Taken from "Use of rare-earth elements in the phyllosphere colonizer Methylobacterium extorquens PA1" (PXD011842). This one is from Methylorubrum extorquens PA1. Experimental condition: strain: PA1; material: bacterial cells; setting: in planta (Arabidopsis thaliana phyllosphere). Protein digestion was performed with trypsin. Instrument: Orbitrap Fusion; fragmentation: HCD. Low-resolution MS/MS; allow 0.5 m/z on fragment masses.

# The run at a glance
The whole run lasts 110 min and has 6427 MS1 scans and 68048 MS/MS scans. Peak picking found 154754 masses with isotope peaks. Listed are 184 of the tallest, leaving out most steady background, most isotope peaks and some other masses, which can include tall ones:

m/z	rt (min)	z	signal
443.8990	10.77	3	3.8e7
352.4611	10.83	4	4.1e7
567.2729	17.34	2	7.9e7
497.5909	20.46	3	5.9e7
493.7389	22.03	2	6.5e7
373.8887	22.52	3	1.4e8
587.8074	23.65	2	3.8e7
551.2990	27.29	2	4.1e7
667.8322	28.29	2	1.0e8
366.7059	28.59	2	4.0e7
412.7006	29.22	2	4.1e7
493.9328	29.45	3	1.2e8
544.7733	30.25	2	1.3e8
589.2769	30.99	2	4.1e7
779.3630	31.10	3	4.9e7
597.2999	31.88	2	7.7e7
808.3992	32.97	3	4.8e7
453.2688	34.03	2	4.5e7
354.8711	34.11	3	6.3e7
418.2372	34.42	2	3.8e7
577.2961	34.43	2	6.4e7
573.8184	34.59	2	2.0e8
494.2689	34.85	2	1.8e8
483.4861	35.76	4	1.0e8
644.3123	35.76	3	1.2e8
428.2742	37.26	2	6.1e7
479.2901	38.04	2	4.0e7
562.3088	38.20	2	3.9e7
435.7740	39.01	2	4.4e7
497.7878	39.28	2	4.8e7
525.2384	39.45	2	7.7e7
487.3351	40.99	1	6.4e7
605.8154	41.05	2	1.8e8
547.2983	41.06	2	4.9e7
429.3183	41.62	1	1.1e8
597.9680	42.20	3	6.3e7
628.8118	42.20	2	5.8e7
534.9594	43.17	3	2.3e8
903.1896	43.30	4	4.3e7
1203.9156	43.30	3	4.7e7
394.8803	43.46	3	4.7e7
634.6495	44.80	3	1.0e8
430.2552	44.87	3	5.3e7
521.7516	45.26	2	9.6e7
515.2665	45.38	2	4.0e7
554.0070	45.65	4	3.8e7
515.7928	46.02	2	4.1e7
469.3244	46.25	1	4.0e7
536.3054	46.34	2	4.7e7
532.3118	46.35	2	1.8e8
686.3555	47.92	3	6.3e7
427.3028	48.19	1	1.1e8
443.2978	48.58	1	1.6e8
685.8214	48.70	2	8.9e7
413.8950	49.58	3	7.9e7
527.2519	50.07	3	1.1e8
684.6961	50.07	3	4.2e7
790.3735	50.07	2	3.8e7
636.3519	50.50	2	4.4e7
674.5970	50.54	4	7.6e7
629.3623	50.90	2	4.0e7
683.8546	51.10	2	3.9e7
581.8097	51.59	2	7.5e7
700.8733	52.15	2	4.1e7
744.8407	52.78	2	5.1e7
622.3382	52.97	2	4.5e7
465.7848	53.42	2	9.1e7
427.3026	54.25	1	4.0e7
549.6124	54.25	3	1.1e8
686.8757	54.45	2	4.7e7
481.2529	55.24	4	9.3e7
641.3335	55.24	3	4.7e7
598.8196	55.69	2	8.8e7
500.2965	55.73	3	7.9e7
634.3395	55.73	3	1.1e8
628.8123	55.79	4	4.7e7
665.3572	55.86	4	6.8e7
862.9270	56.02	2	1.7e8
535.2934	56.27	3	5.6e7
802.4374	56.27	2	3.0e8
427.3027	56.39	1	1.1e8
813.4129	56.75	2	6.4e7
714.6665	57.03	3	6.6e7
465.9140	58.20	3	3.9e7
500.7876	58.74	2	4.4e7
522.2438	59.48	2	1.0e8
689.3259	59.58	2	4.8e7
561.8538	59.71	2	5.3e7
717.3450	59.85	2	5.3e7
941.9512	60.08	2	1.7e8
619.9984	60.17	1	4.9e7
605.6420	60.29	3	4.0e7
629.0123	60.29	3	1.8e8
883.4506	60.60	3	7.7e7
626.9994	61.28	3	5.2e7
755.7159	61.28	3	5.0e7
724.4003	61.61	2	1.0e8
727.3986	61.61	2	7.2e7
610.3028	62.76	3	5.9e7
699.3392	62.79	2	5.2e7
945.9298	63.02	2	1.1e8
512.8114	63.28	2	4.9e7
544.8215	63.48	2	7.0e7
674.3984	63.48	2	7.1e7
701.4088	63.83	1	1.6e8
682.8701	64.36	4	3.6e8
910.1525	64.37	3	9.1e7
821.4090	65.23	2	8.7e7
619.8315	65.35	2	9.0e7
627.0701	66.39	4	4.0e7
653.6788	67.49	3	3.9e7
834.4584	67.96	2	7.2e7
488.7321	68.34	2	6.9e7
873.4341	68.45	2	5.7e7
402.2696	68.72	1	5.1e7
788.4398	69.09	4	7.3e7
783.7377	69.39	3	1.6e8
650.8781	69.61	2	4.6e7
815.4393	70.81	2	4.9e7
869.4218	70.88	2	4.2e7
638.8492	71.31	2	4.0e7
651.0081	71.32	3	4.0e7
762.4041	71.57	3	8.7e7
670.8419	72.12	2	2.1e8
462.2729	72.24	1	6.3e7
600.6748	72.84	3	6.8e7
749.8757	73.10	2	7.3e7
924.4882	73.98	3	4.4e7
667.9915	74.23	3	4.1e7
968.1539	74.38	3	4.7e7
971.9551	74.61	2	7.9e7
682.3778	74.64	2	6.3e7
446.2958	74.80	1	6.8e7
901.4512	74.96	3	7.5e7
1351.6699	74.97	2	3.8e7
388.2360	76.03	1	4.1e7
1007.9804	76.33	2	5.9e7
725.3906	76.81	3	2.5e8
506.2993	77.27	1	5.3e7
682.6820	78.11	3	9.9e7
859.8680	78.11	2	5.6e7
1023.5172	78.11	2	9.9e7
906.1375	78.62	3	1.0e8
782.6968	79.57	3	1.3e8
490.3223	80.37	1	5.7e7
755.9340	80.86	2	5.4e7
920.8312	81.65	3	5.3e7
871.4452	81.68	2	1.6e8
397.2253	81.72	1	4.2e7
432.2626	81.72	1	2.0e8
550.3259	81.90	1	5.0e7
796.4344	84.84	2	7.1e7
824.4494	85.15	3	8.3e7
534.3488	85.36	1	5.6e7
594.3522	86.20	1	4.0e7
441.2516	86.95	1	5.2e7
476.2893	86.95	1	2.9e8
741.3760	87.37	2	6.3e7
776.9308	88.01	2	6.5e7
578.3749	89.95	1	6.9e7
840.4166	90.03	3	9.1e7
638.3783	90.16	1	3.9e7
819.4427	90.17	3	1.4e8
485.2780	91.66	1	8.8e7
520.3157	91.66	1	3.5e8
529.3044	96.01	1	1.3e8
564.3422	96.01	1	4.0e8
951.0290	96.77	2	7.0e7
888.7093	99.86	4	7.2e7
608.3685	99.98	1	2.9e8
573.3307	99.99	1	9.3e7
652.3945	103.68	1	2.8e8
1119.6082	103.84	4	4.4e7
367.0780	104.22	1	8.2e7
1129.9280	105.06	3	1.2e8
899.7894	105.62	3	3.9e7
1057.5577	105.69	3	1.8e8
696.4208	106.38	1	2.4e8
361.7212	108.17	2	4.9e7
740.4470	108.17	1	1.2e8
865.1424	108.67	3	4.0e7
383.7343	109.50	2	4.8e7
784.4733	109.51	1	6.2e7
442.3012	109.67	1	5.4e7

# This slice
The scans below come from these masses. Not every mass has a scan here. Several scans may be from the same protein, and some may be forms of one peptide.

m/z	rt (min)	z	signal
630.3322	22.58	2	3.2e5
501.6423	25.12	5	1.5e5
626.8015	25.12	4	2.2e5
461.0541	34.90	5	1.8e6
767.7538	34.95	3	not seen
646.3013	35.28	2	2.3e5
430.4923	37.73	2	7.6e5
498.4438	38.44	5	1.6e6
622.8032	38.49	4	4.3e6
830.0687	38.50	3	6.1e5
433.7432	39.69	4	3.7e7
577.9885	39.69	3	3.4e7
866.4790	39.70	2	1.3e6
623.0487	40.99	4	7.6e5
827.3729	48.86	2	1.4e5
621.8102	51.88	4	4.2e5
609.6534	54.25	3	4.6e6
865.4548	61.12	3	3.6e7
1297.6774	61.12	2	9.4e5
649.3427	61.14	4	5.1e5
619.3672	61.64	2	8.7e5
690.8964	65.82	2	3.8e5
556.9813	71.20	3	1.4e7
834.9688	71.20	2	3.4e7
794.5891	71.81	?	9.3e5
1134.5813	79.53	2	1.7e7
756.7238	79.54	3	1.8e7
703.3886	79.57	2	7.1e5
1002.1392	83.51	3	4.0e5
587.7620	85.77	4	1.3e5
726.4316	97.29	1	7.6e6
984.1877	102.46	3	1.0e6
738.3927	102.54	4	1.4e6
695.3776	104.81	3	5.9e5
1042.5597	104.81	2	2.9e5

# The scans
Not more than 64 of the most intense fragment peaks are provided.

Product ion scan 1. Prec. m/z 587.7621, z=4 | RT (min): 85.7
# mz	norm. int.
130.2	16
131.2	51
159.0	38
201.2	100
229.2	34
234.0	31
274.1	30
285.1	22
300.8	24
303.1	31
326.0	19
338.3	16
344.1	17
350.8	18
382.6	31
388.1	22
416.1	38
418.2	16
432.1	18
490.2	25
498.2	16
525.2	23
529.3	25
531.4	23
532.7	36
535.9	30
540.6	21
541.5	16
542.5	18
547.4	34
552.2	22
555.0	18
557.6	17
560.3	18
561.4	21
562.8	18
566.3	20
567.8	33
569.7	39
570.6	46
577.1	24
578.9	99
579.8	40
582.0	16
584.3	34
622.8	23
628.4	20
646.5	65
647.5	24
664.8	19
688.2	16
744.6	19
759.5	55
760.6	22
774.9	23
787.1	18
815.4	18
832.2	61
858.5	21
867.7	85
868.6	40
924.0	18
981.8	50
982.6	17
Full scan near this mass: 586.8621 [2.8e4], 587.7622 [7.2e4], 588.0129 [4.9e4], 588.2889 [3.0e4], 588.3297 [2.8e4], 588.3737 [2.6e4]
Sequence: SADIDIADC[+57.0215]LDHFAEDFHTR
P(correct): 90%
Peak annotations: 131.2 [a2], 159.0 [b2], 274.1 [b3], 338.3 [y5 2+], 560.3 [y4], 578.9 [y14 3+], 832.2 [y13 2+], 858.5 [y14-H2O 2+ or y7-NH3], 867.7 [y14 2+], 924.0 [y15 2+], 981.8 [y16 2+]

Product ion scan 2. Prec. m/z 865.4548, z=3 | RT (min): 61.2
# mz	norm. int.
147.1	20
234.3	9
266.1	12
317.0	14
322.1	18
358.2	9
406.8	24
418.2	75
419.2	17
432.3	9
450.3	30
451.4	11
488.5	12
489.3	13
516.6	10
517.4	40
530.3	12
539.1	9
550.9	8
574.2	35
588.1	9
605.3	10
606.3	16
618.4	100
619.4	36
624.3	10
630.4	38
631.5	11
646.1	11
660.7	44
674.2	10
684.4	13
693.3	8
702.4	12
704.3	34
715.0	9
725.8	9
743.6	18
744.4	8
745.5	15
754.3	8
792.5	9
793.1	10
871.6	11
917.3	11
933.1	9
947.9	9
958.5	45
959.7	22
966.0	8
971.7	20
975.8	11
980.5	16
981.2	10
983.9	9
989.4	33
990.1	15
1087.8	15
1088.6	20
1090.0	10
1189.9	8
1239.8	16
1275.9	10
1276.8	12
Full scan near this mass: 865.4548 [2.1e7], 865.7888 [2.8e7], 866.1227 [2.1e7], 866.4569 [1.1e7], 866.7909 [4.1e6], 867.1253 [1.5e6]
Sequence: AIHQPAPPYTDQSTESQILVTGIK
P(correct): 99%
Peak annotations: 147.1 [y1], 322.1 [b3], 358.2 [b7 2+], 406.8 [b8 2+], 418.2 [y4], 419.2 [y4 iso1], 432.3 [b4-H2O], 450.3 [b4], 451.4 [b4 iso1], 488.5 [b9 2+], 517.4 [y5], 530.3 [b5-NH3], 539.1 [b10 2+], 618.4 [b6], 619.4 [b6 iso1], 630.4 [y6], 631.5 [y6 iso1], 660.7 [b12 2+], 702.4 [y13 2+], 704.3 [b13 2+], 743.6 [y7], 744.4 [y7 iso1], 745.5 [b14-H2O 2+], 754.3 [b14 2+], 871.6 [y8], 958.5 [y9], 959.7 [y9 iso1], 989.4 [y18 2+], 1087.8 [y10]

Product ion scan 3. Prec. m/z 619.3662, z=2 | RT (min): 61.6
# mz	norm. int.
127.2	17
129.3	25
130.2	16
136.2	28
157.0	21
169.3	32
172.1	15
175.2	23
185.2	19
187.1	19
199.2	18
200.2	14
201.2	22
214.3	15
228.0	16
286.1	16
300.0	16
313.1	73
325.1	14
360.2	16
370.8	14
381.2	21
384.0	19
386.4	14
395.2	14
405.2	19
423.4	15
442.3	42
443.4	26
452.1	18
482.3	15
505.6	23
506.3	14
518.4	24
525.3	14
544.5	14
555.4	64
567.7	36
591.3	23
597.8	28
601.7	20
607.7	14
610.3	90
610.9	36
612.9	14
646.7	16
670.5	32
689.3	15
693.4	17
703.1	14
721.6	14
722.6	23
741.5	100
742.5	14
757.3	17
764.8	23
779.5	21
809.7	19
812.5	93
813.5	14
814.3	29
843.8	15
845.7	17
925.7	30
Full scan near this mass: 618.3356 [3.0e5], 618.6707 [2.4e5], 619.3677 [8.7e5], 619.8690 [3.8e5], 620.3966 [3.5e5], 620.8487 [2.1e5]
Sequence: LAQLAADLPAVR
P(correct): 99%
Peak annotations: 175.2 [y1], 185.2 [b2], 313.1 [b3], 442.3 [y4], 555.4 [y5], 610.3 [prec-H2O 2+], 670.5 [y6], 741.5 [y7], 742.5 [y7 iso1], 779.5 [b8-NH3], 812.5 [y8], 813.5 [y8 iso1], 925.7 [y9]

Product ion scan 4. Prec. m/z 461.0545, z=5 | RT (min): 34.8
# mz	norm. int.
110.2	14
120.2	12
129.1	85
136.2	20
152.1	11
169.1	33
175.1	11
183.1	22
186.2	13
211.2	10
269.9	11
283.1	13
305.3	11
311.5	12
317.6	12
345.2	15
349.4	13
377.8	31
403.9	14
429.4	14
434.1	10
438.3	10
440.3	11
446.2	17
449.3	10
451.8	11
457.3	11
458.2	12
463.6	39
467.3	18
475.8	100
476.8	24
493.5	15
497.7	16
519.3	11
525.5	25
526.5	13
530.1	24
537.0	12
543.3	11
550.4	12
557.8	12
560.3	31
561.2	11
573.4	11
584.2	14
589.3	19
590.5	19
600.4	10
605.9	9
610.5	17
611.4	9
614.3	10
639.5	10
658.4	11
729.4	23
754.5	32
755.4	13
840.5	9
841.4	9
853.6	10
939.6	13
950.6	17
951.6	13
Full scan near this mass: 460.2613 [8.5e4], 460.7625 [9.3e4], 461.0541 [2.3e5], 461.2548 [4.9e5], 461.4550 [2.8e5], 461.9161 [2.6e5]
Sequence: GQEVRDTGAPIKVPVGHNTLGR
P(correct): 99%
Peak annotations: 110.2 [Imm-H], 169.1 [b2-NH3], 175.1 [y1], 186.2 [b2], 345.2 [y3], 349.4 [y6 2+], 377.8 [y7 2+], 446.2 [y4], 463.6 [y13 3+], 475.8 [y9 2+], 525.5 [y10 2+], 543.3 [y5-NH3], 560.3 [y5], 561.2 [y5 iso1], 589.3 [y11 2+], 754.5 [y7], 755.4 [y7 iso1], 853.6 [y8], 950.6 [y9]

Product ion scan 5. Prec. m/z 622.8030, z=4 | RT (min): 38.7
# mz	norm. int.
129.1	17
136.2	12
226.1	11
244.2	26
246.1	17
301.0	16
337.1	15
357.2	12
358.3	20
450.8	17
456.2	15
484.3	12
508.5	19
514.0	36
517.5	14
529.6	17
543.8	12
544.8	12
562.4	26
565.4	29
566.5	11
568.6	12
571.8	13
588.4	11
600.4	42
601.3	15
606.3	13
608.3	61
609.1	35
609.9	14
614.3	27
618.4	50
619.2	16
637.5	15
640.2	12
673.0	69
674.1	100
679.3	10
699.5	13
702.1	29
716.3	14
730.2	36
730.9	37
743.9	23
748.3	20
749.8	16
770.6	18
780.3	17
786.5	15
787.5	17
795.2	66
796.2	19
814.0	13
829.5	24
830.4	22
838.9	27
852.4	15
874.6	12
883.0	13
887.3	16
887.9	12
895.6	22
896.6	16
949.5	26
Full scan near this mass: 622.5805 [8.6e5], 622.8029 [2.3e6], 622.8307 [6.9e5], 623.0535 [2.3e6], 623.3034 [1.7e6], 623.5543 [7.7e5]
Sequence: TREGNDLYHEMIESNVNKNPK
P(correct): 99%
Peak annotations: 136.2 [Imm-Y], 244.2 [y2], 358.3 [y3], 450.8 [y8 2+], 514.0 [y13 3+], 571.8 [y10 2+], 600.4 [y5], 601.3 [y5 iso1], 608.3 [b10 2+], 618.4 [prec-H2O 4+], 637.5 [y11 2+], 674.1 [b11 2+], 699.5 [y6], 702.1 [y12 2+], 730.2 [b12 2+], 770.6 [y13 2+], 786.5 [b7], 795.2 [b13 2+], 895.6 [b15 2+], 949.5 [b8]

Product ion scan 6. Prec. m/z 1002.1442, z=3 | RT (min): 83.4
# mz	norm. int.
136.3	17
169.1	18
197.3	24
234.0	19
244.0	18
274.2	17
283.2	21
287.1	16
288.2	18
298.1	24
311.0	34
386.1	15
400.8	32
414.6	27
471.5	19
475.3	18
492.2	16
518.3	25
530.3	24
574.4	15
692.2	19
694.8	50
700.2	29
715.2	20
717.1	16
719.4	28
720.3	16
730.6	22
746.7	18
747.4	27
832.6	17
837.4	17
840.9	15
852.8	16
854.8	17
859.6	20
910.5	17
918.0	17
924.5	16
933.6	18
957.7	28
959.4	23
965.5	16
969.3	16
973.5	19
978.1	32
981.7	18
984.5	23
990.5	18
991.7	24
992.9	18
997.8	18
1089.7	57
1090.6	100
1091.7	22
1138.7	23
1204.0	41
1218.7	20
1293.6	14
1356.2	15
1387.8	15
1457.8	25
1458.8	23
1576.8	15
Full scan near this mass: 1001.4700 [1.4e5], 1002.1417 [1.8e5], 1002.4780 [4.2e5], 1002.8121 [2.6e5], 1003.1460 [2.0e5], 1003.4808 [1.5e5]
Sequence: GLVEGKYDDLPEAAFYM[+15.9949]VGTIEDAQEK
P(correct): 90%
Peak annotations: 136.3 [Imm-Y], 475.3 [y4], 694.8 [b13 2+], 719.4 [y6], 720.3 [y6 iso1], 747.4 [b7], 933.6 [y8], 959.4 [b9-H2O], 973.5 [y9-NH3], 990.5 [y9], 1089.7 [y10], 1090.6 [b10], 1091.7 [b10 iso1], 1356.2 [b25-H2O 2+], 1387.8 [b13]

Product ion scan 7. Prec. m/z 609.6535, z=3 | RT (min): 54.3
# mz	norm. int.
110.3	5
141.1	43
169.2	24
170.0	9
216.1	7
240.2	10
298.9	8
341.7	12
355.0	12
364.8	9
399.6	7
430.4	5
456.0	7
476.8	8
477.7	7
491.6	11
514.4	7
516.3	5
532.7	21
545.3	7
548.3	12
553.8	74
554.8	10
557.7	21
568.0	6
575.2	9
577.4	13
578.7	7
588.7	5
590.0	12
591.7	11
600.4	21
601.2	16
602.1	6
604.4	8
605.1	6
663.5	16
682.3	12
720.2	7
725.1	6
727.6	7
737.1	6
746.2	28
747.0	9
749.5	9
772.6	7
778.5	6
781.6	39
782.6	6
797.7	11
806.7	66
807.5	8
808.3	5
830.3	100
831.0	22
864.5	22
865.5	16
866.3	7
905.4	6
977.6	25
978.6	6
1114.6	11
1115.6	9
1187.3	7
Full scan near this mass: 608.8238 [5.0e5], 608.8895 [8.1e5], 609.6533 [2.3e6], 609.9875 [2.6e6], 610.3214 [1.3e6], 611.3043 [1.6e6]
Sequence: PAPAASFAHLDATTTLSR
P(correct): 99%
Peak annotations: 141.1 [a2], 169.2 [b2], 553.8 [y16 3+], 557.7 [y10 2+], 575.2 [b12 2+], 577.4 [y5], 746.2 [y14 2+], 749.5 [y7], 772.6 [y15-H2O 2+], 781.6 [y15 2+], 830.3 [y16 2+], 864.5 [y8], 977.6 [y9], 978.6 [y9 iso1], 1114.6 [y10], 1115.6 [y10 iso1]

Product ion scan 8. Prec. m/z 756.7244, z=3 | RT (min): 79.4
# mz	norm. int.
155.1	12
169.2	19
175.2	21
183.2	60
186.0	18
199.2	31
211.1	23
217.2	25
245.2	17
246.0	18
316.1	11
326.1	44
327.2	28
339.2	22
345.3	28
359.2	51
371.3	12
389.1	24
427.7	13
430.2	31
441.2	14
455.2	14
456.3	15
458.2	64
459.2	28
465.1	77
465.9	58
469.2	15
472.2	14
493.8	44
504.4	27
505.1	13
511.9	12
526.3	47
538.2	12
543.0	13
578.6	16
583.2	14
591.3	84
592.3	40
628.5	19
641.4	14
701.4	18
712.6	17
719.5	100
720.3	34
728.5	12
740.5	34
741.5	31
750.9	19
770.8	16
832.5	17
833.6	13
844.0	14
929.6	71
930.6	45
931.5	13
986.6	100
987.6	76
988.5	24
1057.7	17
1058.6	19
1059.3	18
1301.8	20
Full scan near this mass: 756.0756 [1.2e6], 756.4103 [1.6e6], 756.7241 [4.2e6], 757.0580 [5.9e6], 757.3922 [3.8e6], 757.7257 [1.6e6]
Sequence: IMNVIGEPIDEAGPIQSDTLR
P(correct): 99%
Peak annotations: 175.2 [y1], 217.2 [a2], 245.2 [b2], 359.2 [b3], 371.3 [y3-H2O], 441.2 [b4-NH3], 458.2 [b4], 493.8 [y9 2+], 504.4 [y4], 591.3 [y5], 592.3 [y5 iso1], 628.5 [b6], 701.4 [y6-H2O], 719.5 [y6], 720.3 [y6 iso1], 750.9 [prec-H2O 3+], 832.5 [y7], 929.6 [y8], 930.6 [y8 iso1], 986.6 [y9], 987.6 [y9 iso1], 1057.7 [y10], 1301.8 [y12]

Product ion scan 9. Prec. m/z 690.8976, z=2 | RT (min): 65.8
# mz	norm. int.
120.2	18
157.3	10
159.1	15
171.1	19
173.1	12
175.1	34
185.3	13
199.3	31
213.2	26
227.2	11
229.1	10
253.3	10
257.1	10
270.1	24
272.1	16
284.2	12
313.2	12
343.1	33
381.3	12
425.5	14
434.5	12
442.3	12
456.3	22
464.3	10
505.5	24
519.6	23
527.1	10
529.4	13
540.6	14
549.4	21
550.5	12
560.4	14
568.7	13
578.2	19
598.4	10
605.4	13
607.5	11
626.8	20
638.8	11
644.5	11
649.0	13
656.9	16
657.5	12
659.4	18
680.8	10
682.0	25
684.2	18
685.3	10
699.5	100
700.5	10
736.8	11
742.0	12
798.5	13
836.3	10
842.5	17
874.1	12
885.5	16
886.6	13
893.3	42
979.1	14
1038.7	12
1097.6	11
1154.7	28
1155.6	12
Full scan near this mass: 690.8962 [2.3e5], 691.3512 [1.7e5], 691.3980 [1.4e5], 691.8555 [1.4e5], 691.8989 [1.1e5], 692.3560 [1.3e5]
Sequence: LIGPDSVGLSVPAR
P(correct): 99%
Peak annotations: 175.1 [y1], 199.3 [a2], 227.2 [b2], 229.1 [y2-NH3], 284.2 [b3], 343.1 [y3], 381.3 [b4], 442.3 [y4], 529.4 [y5], 549.4 [y11 2+], 682.0 [prec-H2O 2+], 699.5 [y7], 700.5 [y7 iso1], 798.5 [y8], 885.5 [y9], 1038.7 [b11], 1097.6 [y11], 1154.7 [y12], 1155.6 [y12 iso1]

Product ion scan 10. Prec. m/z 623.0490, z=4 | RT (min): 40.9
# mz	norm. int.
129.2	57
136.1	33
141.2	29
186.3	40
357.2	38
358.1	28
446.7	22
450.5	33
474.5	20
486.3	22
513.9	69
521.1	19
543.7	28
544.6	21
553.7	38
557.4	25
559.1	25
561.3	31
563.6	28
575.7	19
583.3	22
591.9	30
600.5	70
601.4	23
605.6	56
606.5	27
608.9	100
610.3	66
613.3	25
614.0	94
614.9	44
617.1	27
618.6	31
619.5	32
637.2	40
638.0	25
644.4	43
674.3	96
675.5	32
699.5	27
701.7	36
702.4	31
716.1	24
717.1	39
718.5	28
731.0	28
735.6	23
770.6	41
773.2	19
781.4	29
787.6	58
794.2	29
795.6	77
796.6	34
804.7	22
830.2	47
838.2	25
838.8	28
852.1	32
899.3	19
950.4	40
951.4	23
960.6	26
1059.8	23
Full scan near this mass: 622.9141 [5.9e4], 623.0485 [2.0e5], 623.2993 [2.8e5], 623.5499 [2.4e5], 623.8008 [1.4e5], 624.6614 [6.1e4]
Against scan 5, the neutral mass is about 0.98 Da heavier. Shared peaks include that scan's y5, y6 and y13 2+.
Sequence: TREGN[+0.9840]DLYHEMIESNVNKNPK
P(correct): 80%
Peak annotations: 129.2 [y1-H2O], 136.1 [Imm-Y], 486.3 [y4], 583.3 [y5-NH3], 600.5 [y5], 601.4 [y5 iso1], 608.9 [b10 2+], 618.6 [prec-H2O 4+], 674.3 [b6 or b11 2+], 699.5 [y6], 701.7 [y12 2+ or y18 3+], 731.0 [b12 2+], 770.6 [y13 2+], 787.6 [b7], 795.6 [b13 2+ or y7-H2O], 838.8 [b14 2+], 852.1 [y14 2+], 950.4 [b8], 951.4 [b8 iso1]

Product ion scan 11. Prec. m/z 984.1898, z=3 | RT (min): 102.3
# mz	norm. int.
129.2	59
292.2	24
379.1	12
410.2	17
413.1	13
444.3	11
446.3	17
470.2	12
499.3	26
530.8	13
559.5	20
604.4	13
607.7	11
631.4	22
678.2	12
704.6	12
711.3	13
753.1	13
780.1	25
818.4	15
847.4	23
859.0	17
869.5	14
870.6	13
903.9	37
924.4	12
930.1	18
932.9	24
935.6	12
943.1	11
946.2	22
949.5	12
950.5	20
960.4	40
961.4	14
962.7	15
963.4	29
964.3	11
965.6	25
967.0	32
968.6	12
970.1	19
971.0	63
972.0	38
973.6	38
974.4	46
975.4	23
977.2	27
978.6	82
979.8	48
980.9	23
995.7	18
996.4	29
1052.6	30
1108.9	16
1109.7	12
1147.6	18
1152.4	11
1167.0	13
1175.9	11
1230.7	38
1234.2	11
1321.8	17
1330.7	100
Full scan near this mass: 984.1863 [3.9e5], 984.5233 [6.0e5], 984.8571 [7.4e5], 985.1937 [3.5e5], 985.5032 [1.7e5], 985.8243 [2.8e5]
Sequence: YKSLQDIIAILGMDELSEEDKLTVAR
P(correct): 90%
Peak annotations: 292.2 [b2], 379.1 [b3], 446.3 [y4], 530.8 [y9 2+], 559.5 [y5], 753.1 [y13 2+], 818.4 [y14 2+], 903.9 [y16 2+], 930.1 [y25 3+], 946.2 [b17 2+], 960.4 [y17 2+], 978.6 [prec-H2O 3+], 995.7 [y18 2+], 1108.9 [y20 2+], 1147.6 [y10]

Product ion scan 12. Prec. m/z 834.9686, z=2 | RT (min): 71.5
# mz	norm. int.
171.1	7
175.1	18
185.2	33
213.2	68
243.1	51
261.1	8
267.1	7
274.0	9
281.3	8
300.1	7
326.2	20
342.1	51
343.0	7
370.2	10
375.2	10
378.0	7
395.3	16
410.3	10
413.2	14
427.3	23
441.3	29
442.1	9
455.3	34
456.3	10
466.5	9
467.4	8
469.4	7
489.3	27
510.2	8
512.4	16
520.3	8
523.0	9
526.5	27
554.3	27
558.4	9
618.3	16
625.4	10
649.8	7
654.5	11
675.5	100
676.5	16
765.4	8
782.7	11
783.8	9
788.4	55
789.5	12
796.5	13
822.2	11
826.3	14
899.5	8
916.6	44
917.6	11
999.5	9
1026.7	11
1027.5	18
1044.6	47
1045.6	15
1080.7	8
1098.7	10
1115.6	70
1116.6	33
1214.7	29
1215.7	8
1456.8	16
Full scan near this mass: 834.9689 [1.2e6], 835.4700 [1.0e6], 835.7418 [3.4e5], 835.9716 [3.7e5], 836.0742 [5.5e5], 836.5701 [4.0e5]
Sequence: LVLEVAQQLGENTVR
P(correct): 99%
Peak annotations: 175.1 [y1], 185.2 [a2], 213.2 [b2], 326.2 [b3], 375.2 [y3], 427.3 [a4], 455.3 [b4], 456.3 [b4 iso1], 489.3 [y4], 523.0 [y9 2+], 526.5 [a5], 554.3 [b5], 558.4 [y10 2+], 618.3 [y5], 625.4 [b6], 675.5 [y6], 676.5 [y6 iso1], 788.4 [y7], 789.5 [y7 iso1], 826.3 [prec-H2O 2+], 899.5 [y8-NH3], 916.6 [y8], 917.6 [y8 iso1], 1027.5 [y9-NH3], 1044.6 [y9], 1045.6 [y9 iso1], 1098.7 [y10-NH3], 1115.6 [y10], 1116.6 [y10 iso1], 1214.7 [y11], 1215.7 [y11 iso1], 1456.8 [y13]

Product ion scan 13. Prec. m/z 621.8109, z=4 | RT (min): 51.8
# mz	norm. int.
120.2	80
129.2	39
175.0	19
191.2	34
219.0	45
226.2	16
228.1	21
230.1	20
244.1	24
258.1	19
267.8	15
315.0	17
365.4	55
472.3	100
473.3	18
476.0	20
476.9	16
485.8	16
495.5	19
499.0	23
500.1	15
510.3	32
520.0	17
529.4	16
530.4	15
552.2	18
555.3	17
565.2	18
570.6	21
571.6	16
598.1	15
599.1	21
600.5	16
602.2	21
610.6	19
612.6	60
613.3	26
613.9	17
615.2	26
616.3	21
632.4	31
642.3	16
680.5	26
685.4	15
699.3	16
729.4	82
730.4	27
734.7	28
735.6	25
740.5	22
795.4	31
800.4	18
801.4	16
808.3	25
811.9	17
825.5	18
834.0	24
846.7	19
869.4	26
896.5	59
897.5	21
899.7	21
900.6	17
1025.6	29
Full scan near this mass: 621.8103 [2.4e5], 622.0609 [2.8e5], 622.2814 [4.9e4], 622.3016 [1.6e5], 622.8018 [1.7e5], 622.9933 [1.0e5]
Sequence: EVKPEDNGFAAADKLVAPC[+57.0215]PAER
P(correct): 99%
Peak annotations: 120.2 [Imm-F], 175.0 [y1], 365.4 [y6 2+], 472.3 [y4], 473.3 [y4 iso1], 632.4 [y5], 699.3 [y13 2+], 729.4 [y6], 730.4 [y6 iso1], 795.4 [b7-NH3], 800.4 [y7], 808.3 [y15 2+], 869.4 [b8], 899.7 [y8]

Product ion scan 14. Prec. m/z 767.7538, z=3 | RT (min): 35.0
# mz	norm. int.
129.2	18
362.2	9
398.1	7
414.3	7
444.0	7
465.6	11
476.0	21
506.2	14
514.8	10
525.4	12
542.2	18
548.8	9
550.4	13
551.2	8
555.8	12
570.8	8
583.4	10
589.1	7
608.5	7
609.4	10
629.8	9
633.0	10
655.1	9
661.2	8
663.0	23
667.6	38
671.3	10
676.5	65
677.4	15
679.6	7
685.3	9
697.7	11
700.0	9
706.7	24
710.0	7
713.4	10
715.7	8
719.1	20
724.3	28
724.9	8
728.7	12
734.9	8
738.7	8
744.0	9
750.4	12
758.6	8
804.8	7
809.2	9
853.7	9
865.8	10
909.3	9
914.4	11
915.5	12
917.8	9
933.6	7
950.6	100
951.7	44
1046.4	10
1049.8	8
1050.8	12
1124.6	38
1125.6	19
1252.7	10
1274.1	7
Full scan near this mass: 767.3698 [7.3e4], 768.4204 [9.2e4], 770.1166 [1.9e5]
The same neutral mass as scan 4, in a different charge state and at about the same time. Shared peaks include scan 4's y8, y9, y9 2+ and y10 2+.
Sequence: GQEVRDTGAPIKVPVGHNTLGR
P(correct): 90%
Peak annotations: 414.3 [b4], 476.0 [y9 2+], 506.2 [y15 3+ or b10 2+], 525.4 [y10 2+], 667.6 [b13-H2O 2+], 676.5 [b13 2+], 679.6 [y6-H2O], 685.3 [b6], 710.0 [b21 3+], 724.9 [b14 2+], 758.6 [y15 2+], 809.2 [y16 2+], 853.7 [y8], 914.4 [b9], 933.6 [y9-NH3], 950.6 [y9], 951.7 [y9 iso1], 1124.6 [b11], 1125.6 [b11 iso1], 1252.7 [b12]

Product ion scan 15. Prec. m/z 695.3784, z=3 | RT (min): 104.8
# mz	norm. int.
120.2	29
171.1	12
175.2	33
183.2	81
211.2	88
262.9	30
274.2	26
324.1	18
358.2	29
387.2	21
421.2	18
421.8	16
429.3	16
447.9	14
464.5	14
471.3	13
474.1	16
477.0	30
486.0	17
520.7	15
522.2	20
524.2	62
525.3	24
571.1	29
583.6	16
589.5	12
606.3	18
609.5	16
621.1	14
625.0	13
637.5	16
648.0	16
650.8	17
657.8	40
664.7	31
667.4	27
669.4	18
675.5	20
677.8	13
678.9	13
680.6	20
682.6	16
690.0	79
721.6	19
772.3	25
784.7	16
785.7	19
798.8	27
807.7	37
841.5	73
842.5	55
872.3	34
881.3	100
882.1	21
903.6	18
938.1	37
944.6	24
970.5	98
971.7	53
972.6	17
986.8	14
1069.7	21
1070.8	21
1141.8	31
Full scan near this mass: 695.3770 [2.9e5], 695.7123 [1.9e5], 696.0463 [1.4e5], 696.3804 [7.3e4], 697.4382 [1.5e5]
Sequence: IPLFATDADAVEGFLHLVR
P(correct): 99%
Peak annotations: 120.2 [Imm-F], 175.2 [y1], 183.2 [a2], 211.2 [b2], 274.2 [y2], 324.1 [b3], 387.2 [y3], 471.3 [b4], 486.0 [y8 2+], 524.2 [y4], 525.3 [y4 iso1], 571.1 [y10 2+], 637.5 [y5], 650.8 [b13 2+], 657.8 [y18 3+], 721.6 [y13 2+], 807.7 [y15 2+], 841.5 [y7], 881.3 [y16 2+], 944.6 [b9], 970.5 [y8], 971.7 [y8 iso1], 1069.7 [y9]

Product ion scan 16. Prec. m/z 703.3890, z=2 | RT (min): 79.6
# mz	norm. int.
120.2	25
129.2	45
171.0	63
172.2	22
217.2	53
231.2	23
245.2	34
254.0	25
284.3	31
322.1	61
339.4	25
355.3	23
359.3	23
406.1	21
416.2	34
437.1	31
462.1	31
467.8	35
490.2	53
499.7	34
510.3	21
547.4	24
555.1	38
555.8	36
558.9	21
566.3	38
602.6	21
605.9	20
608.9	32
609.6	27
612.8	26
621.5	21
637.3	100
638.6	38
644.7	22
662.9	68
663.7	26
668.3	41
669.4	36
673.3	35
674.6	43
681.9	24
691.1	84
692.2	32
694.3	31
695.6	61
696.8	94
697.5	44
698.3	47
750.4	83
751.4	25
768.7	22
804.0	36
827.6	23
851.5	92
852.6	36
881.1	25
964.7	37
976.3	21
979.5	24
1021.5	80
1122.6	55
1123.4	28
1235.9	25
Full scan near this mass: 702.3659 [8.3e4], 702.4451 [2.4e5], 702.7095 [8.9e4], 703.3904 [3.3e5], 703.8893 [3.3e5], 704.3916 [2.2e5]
Sequence: VALTGLTIAEDFR
P(correct): 99%
Peak annotations: 120.2 [Imm-F], 171.0 [b2], 284.3 [b3], 322.1 [y2], 437.1 [y3], 566.3 [y4], 637.3 [y5], 694.3 [prec-H2O 2+], 750.4 [y6], 751.4 [y6 iso1], 851.5 [y7], 852.6 [y7 iso1], 1021.5 [y9], 1122.6 [y10]

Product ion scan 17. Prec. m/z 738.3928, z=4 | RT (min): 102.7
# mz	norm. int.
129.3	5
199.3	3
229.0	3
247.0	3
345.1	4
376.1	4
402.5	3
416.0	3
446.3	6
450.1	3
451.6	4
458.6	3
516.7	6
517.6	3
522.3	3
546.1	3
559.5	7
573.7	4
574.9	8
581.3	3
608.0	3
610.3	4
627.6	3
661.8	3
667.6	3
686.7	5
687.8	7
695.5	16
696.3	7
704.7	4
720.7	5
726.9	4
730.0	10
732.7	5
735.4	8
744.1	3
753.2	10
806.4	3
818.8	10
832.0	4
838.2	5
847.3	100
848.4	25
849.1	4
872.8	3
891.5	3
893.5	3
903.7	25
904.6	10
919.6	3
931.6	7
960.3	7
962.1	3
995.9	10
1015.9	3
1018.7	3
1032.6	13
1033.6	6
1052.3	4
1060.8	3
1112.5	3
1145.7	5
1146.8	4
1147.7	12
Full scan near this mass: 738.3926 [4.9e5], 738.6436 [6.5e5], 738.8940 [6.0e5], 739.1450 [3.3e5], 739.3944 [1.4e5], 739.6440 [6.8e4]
Same neutral mass as scan 11, at another charge and at about the same time. The peaks in common include scan 11's y4, y10, y13 2+, y14 2+, y16 2+ and y18 2+.
Sequence: YKSLQDIIAILGMDELSEEDKLTVAR
P(correct): 99%
Peak annotations: 446.3 [y4], 695.5 [y12 2+], 735.4 [b6], 753.2 [y13 2+], 818.8 [y14 2+], 847.3 [y15 2+], 903.7 [y16 2+], 931.6 [y8], 995.9 [y18 2+], 1032.6 [b9], 1033.6 [b9 iso1], 1052.3 [y19 2+], 1145.7 [b10], 1146.8 [b10 iso1], 1147.7 [y10]

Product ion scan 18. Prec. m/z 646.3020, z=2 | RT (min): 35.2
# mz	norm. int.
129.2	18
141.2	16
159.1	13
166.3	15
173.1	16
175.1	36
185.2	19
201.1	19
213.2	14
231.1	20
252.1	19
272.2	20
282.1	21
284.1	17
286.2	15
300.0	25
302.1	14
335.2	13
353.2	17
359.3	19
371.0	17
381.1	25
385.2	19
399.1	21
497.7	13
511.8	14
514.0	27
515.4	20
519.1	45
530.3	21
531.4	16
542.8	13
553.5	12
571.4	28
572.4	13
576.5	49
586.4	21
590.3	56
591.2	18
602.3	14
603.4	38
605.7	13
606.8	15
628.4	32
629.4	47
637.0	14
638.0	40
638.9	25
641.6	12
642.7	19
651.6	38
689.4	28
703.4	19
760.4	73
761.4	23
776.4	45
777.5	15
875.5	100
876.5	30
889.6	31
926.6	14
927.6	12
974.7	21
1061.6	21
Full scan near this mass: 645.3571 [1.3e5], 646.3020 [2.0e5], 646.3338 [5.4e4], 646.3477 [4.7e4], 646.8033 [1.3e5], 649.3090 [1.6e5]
Sequence: ETSVDGLAC[+57.0215]SPR
P(correct): 99%
Peak annotations: 175.1 [y1], 213.2 [b2-H2O], 231.1 [b2], 272.2 [y2], 359.3 [y3], 399.1 [b4-H2O], 519.1 [y4], 590.3 [y5], 591.2 [y5 iso1], 703.4 [y6], 760.4 [y7], 761.4 [y7 iso1], 875.5 [y8], 876.5 [y8 iso1], 974.7 [y9], 1061.6 [y10]

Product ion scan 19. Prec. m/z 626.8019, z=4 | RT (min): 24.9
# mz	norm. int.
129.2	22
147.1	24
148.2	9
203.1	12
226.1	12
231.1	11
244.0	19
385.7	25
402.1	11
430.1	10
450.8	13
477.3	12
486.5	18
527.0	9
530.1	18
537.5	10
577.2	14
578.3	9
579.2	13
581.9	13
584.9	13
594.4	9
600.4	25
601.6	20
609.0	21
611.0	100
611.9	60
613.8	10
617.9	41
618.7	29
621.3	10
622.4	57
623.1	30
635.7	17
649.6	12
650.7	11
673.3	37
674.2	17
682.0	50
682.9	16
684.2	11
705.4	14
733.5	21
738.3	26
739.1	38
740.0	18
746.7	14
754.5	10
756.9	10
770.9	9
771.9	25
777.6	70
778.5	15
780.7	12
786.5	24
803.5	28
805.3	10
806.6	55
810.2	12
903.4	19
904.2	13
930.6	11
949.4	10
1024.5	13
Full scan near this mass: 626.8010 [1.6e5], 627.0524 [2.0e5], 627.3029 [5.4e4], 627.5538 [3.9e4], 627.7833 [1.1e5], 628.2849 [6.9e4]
Against scan 5, this peptide measures about 16.00 Da heavier. The peaks in common include scan 5's b8, y5 and y8 2+. Shifted by that mass, divided by the ion's charge: that scan's b11 2+ to 682.0, b12 2+ to 738.3, b15 2+ to 903.4.
Sequence: TREGNDLYHEM[+15.9949]IESNVNKNPK
P(correct): 99%
Peak annotations: 147.1 [y1], 450.8 [y8 2+], 486.5 [y4], 600.4 [y5], 622.4 [prec-H2O 4+], 673.3 [b6], 674.2 [b6 iso1], 682.0 [b11 2+], 738.3 [b12 2+], 903.4 [b15 2+], 949.4 [b8]

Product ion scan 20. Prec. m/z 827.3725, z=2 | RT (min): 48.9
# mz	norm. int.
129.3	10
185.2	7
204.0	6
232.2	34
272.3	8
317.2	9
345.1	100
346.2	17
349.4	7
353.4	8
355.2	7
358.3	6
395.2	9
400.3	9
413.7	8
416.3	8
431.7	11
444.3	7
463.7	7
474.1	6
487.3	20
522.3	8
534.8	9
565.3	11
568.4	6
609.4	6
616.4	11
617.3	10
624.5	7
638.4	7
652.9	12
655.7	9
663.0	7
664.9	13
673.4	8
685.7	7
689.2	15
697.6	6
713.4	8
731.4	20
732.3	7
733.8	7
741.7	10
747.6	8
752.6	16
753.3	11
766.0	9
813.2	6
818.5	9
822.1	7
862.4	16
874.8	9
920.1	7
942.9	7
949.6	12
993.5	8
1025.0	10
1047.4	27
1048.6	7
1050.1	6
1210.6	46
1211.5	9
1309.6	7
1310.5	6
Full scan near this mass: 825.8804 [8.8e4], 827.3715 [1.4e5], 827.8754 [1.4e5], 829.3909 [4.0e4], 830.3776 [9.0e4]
Sequence: C[+57.0215]ALVYGQMN[+0.9840]ESPGAR
P(correct): 95%
Peak annotations: 204.0 [a2], 232.2 [b2], 317.2 [a3], 345.1 [b3], 400.3 [y4], 416.3 [a4], 431.7 [y8 2+], 444.3 [b4], 487.3 [y5], 616.4 [y6], 713.4 [y7-H2O], 731.4 [y7], 732.3 [y7 iso1], 747.6 [y14 2+], 818.5 [prec-H2O 2+], 862.4 [y8], 1047.4 [y10], 1210.6 [y11], 1211.5 [y11 iso1], 1309.6 [y12], 1310.5 [y12 iso1]

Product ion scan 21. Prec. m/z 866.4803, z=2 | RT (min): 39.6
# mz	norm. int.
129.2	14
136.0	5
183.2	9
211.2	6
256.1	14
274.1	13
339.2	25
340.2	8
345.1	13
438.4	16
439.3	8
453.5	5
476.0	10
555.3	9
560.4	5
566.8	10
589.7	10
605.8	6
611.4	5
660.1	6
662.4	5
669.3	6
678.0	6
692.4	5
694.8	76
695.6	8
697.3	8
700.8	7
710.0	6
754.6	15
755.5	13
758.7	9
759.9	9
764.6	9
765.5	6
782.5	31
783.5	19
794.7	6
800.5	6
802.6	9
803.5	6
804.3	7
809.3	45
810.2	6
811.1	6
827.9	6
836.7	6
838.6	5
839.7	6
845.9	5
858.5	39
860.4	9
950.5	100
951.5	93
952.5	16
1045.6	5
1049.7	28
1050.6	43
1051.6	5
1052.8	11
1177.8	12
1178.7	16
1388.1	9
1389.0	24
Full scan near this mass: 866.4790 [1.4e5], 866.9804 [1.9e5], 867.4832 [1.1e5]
Against scan 4, the neutral mass is about 569.29 Da lighter. The peaks in common include scan 4's y5, y7, y9, y9 2+ and y11 2+.
Sequence: DTGAPIKVPVGHNTLGR
P(correct): 99%
Peak annotations: 256.1 [b3-H2O], 274.1 [b3], 345.1 [b4], 476.0 [y9 2+], 555.3 [b6], 560.4 [y5], 589.7 [y11 2+], 694.8 [y13 2+ or b14 2+], 697.3 [y6], 754.6 [y7], 758.7 [y15 2+], 764.6 [b8-H2O], 782.5 [b8], 783.5 [b8 iso1], 809.3 [y16 2+], 950.5 [y9], 1049.7 [y10], 1177.8 [y11], 1388.1 [y13]

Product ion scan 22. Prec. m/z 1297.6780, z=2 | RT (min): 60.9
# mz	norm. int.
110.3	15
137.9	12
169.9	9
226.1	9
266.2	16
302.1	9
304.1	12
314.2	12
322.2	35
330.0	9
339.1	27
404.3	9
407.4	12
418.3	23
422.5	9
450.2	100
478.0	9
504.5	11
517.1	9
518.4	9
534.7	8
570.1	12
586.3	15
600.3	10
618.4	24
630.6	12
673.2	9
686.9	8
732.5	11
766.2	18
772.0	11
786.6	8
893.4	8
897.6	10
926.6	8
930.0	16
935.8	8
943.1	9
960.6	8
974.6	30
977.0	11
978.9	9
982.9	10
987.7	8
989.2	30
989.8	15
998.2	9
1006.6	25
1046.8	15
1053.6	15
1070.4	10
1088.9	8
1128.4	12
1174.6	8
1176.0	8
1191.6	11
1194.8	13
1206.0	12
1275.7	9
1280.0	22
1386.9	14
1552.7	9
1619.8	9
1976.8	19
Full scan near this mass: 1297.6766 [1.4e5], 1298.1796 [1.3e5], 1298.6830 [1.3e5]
The same neutral mass as scan 2, at another charge and at about the same time. Recurring here: that scan's b3, b4, b6, y4, y6 and y18 2+.
Sequence: AIHQPAPPYTDQSTESQILVTGIK
P(correct): 90%
Peak annotations: 304.1 [b3-H2O], 322.2 [b3], 418.3 [y4], 450.2 [b4], 600.3 [b6-H2O], 618.4 [b6], 630.6 [y6], 926.6 [b17 2+], 989.2 [y18 2+], 1174.6 [b11-NH3], 1191.6 [b11], 1206.0 [y22 2+], 1275.7 [y12], 1386.9 [y13-NH3], 1619.8 [y15]

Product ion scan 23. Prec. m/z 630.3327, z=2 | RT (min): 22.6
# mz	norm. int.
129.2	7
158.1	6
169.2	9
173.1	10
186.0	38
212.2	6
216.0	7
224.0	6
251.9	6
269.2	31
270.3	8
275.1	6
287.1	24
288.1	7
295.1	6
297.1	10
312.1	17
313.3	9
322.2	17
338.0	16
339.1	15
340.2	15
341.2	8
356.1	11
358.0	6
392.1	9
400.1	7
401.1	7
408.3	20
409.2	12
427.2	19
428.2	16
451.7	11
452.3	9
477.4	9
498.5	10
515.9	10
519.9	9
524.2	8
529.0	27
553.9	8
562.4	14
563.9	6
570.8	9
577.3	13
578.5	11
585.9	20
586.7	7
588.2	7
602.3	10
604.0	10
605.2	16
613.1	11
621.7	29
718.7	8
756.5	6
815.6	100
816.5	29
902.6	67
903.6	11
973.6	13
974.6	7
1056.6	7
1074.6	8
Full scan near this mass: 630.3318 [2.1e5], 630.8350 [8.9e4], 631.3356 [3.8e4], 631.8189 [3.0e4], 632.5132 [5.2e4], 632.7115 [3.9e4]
Sequence: ANTASPLQTTGAK
P(correct): 99%
Peak annotations: 129.2 [y1-H2O], 158.1 [a2], 169.2 [b2-NH3], 186.0 [b2], 269.2 [b3-H2O], 275.1 [y3], 287.1 [b3], 340.2 [b4-H2O], 358.0 [b4], 408.3 [y8 2+], 427.2 [b5-H2O], 451.7 [y9 2+], 477.4 [y5], 524.2 [b6-H2O], 588.2 [y6-NH3], 605.2 [y6], 621.7 [prec-H2O 2+], 815.6 [y8], 816.5 [y8 iso1], 902.6 [y9], 903.6 [y9 iso1], 973.6 [y10], 974.6 [y10 iso1], 1056.6 [y11-H2O], 1074.6 [y11]

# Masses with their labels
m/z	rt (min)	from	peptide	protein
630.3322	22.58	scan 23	ANTASPLQTTGAK	atpD
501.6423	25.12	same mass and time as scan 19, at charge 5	TREGNDLYHEM[+15.9949]IESNVNKNPK	atpD
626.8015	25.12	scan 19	TREGNDLYHEM[+15.9949]IESNVNKNPK	atpD
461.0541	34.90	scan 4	GQEVRDTGAPIKVPVGHNTLGR	atpD
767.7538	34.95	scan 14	GQEVRDTGAPIKVPVGHNTLGR	atpD
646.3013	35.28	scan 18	ETSVDGLAC[+57.0215]SPR	Bifunctional acetate--CoA ligase family protein/GNAT family N-acetyltransferase (A0AAX3WEL0)
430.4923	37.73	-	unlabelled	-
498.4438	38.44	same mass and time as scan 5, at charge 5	TREGNDLYHEMIESNVNKNPK	atpD
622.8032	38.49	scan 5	TREGNDLYHEMIESNVNKNPK	atpD
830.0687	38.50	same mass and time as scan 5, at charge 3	TREGNDLYHEMIESNVNKNPK	atpD
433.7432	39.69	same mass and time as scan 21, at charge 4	DTGAPIKVPVGHNTLGR	atpD
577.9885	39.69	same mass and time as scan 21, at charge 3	DTGAPIKVPVGHNTLGR	atpD
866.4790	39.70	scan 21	DTGAPIKVPVGHNTLGR	atpD
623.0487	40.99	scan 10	TREGN[+0.9840]DLYHEMIESNVNKNPK (uncertain)	atpD, if the peptide is right
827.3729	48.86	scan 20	C[+57.0215]ALVYGQMN[+0.9840]ESPGAR	atpD
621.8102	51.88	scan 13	EVKPEDNGFAAADKLVAPC[+57.0215]PAER	thiC
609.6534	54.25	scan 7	PAPAASFAHLDATTTLSR	atpD
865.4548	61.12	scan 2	AIHQPAPPYTDQSTESQILVTGIK	atpD
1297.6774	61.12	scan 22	AIHQPAPPYTDQSTESQILVTGIK	atpD
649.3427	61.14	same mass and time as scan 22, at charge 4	AIHQPAPPYTDQSTESQILVTGIK	atpD
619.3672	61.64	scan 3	LAQLAADLPAVR	Bifunctional acetate--CoA ligase family protein/GNAT family N-acetyltransferase (A0AAX3WEL0)
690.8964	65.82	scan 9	LIGPDSVGLSVPAR	Bifunctional acetate--CoA ligase family protein/GNAT family N-acetyltransferase (A0AAX3WEL0)
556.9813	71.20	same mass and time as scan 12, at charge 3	LVLEVAQQLGENTVR	atpD
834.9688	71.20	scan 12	LVLEVAQQLGENTVR	atpD
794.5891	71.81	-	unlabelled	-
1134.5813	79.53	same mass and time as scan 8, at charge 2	IMNVIGEPIDEAGPIQSDTLR	atpD
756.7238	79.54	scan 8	IMNVIGEPIDEAGPIQSDTLR	atpD
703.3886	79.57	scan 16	VALTGLTIAEDFR	atpD
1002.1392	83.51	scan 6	GLVEGKYDDLPEAAFYM[+15.9949]VGTIEDAQEK	atpD
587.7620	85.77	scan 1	SADIDIADC[+57.0215]LDHFAEDFHTR	Bifunctional acetate--CoA ligase family protein/GNAT family N-acetyltransferase (A0AAX3WEL0)
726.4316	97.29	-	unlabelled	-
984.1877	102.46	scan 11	YKSLQDIIAILGMDELSEEDKLTVAR	atpD
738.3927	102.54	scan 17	YKSLQDIIAILGMDELSEEDKLTVAR	atpD
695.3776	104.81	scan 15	IPLFATDADAVEGFLHLVR	Bifunctional acetate--CoA ligase family protein/GNAT family N-acetyltransferase (A0AAX3WEL0)
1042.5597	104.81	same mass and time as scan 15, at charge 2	IPLFATDADAVEGFLHLVR	Bifunctional acetate--CoA ligase family protein/GNAT family N-acetyltransferase (A0AAX3WEL0)

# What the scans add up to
- Scans 1, 3, 9, 15 and 18: 5 peptides of Bifunctional acetate--CoA ligase family protein/GNAT family N-acetyltransferase (KEC54_27215, A0AAX3WEL0, Methylorubrum extorquens). These scans cover residues 51-62, 126-139, 188-207, 429-447 and 670-681 of its 900 residues.
- Scans 2, 4, 5, 6, 7, 8, 11, 12, 14, 16, 17, 19, 20, 21, 22 and 23: 12 peptides of ATP synthase subunit beta (atpD, A0A1S1P256, Methylorubrum extorquens). These scans cover residues 2-14, 49-63, 76-142, 194-214, 225-239, 242-254, 329-346, 390-415 and 452-478 of its 485 residues. Scan 10 may belong here too.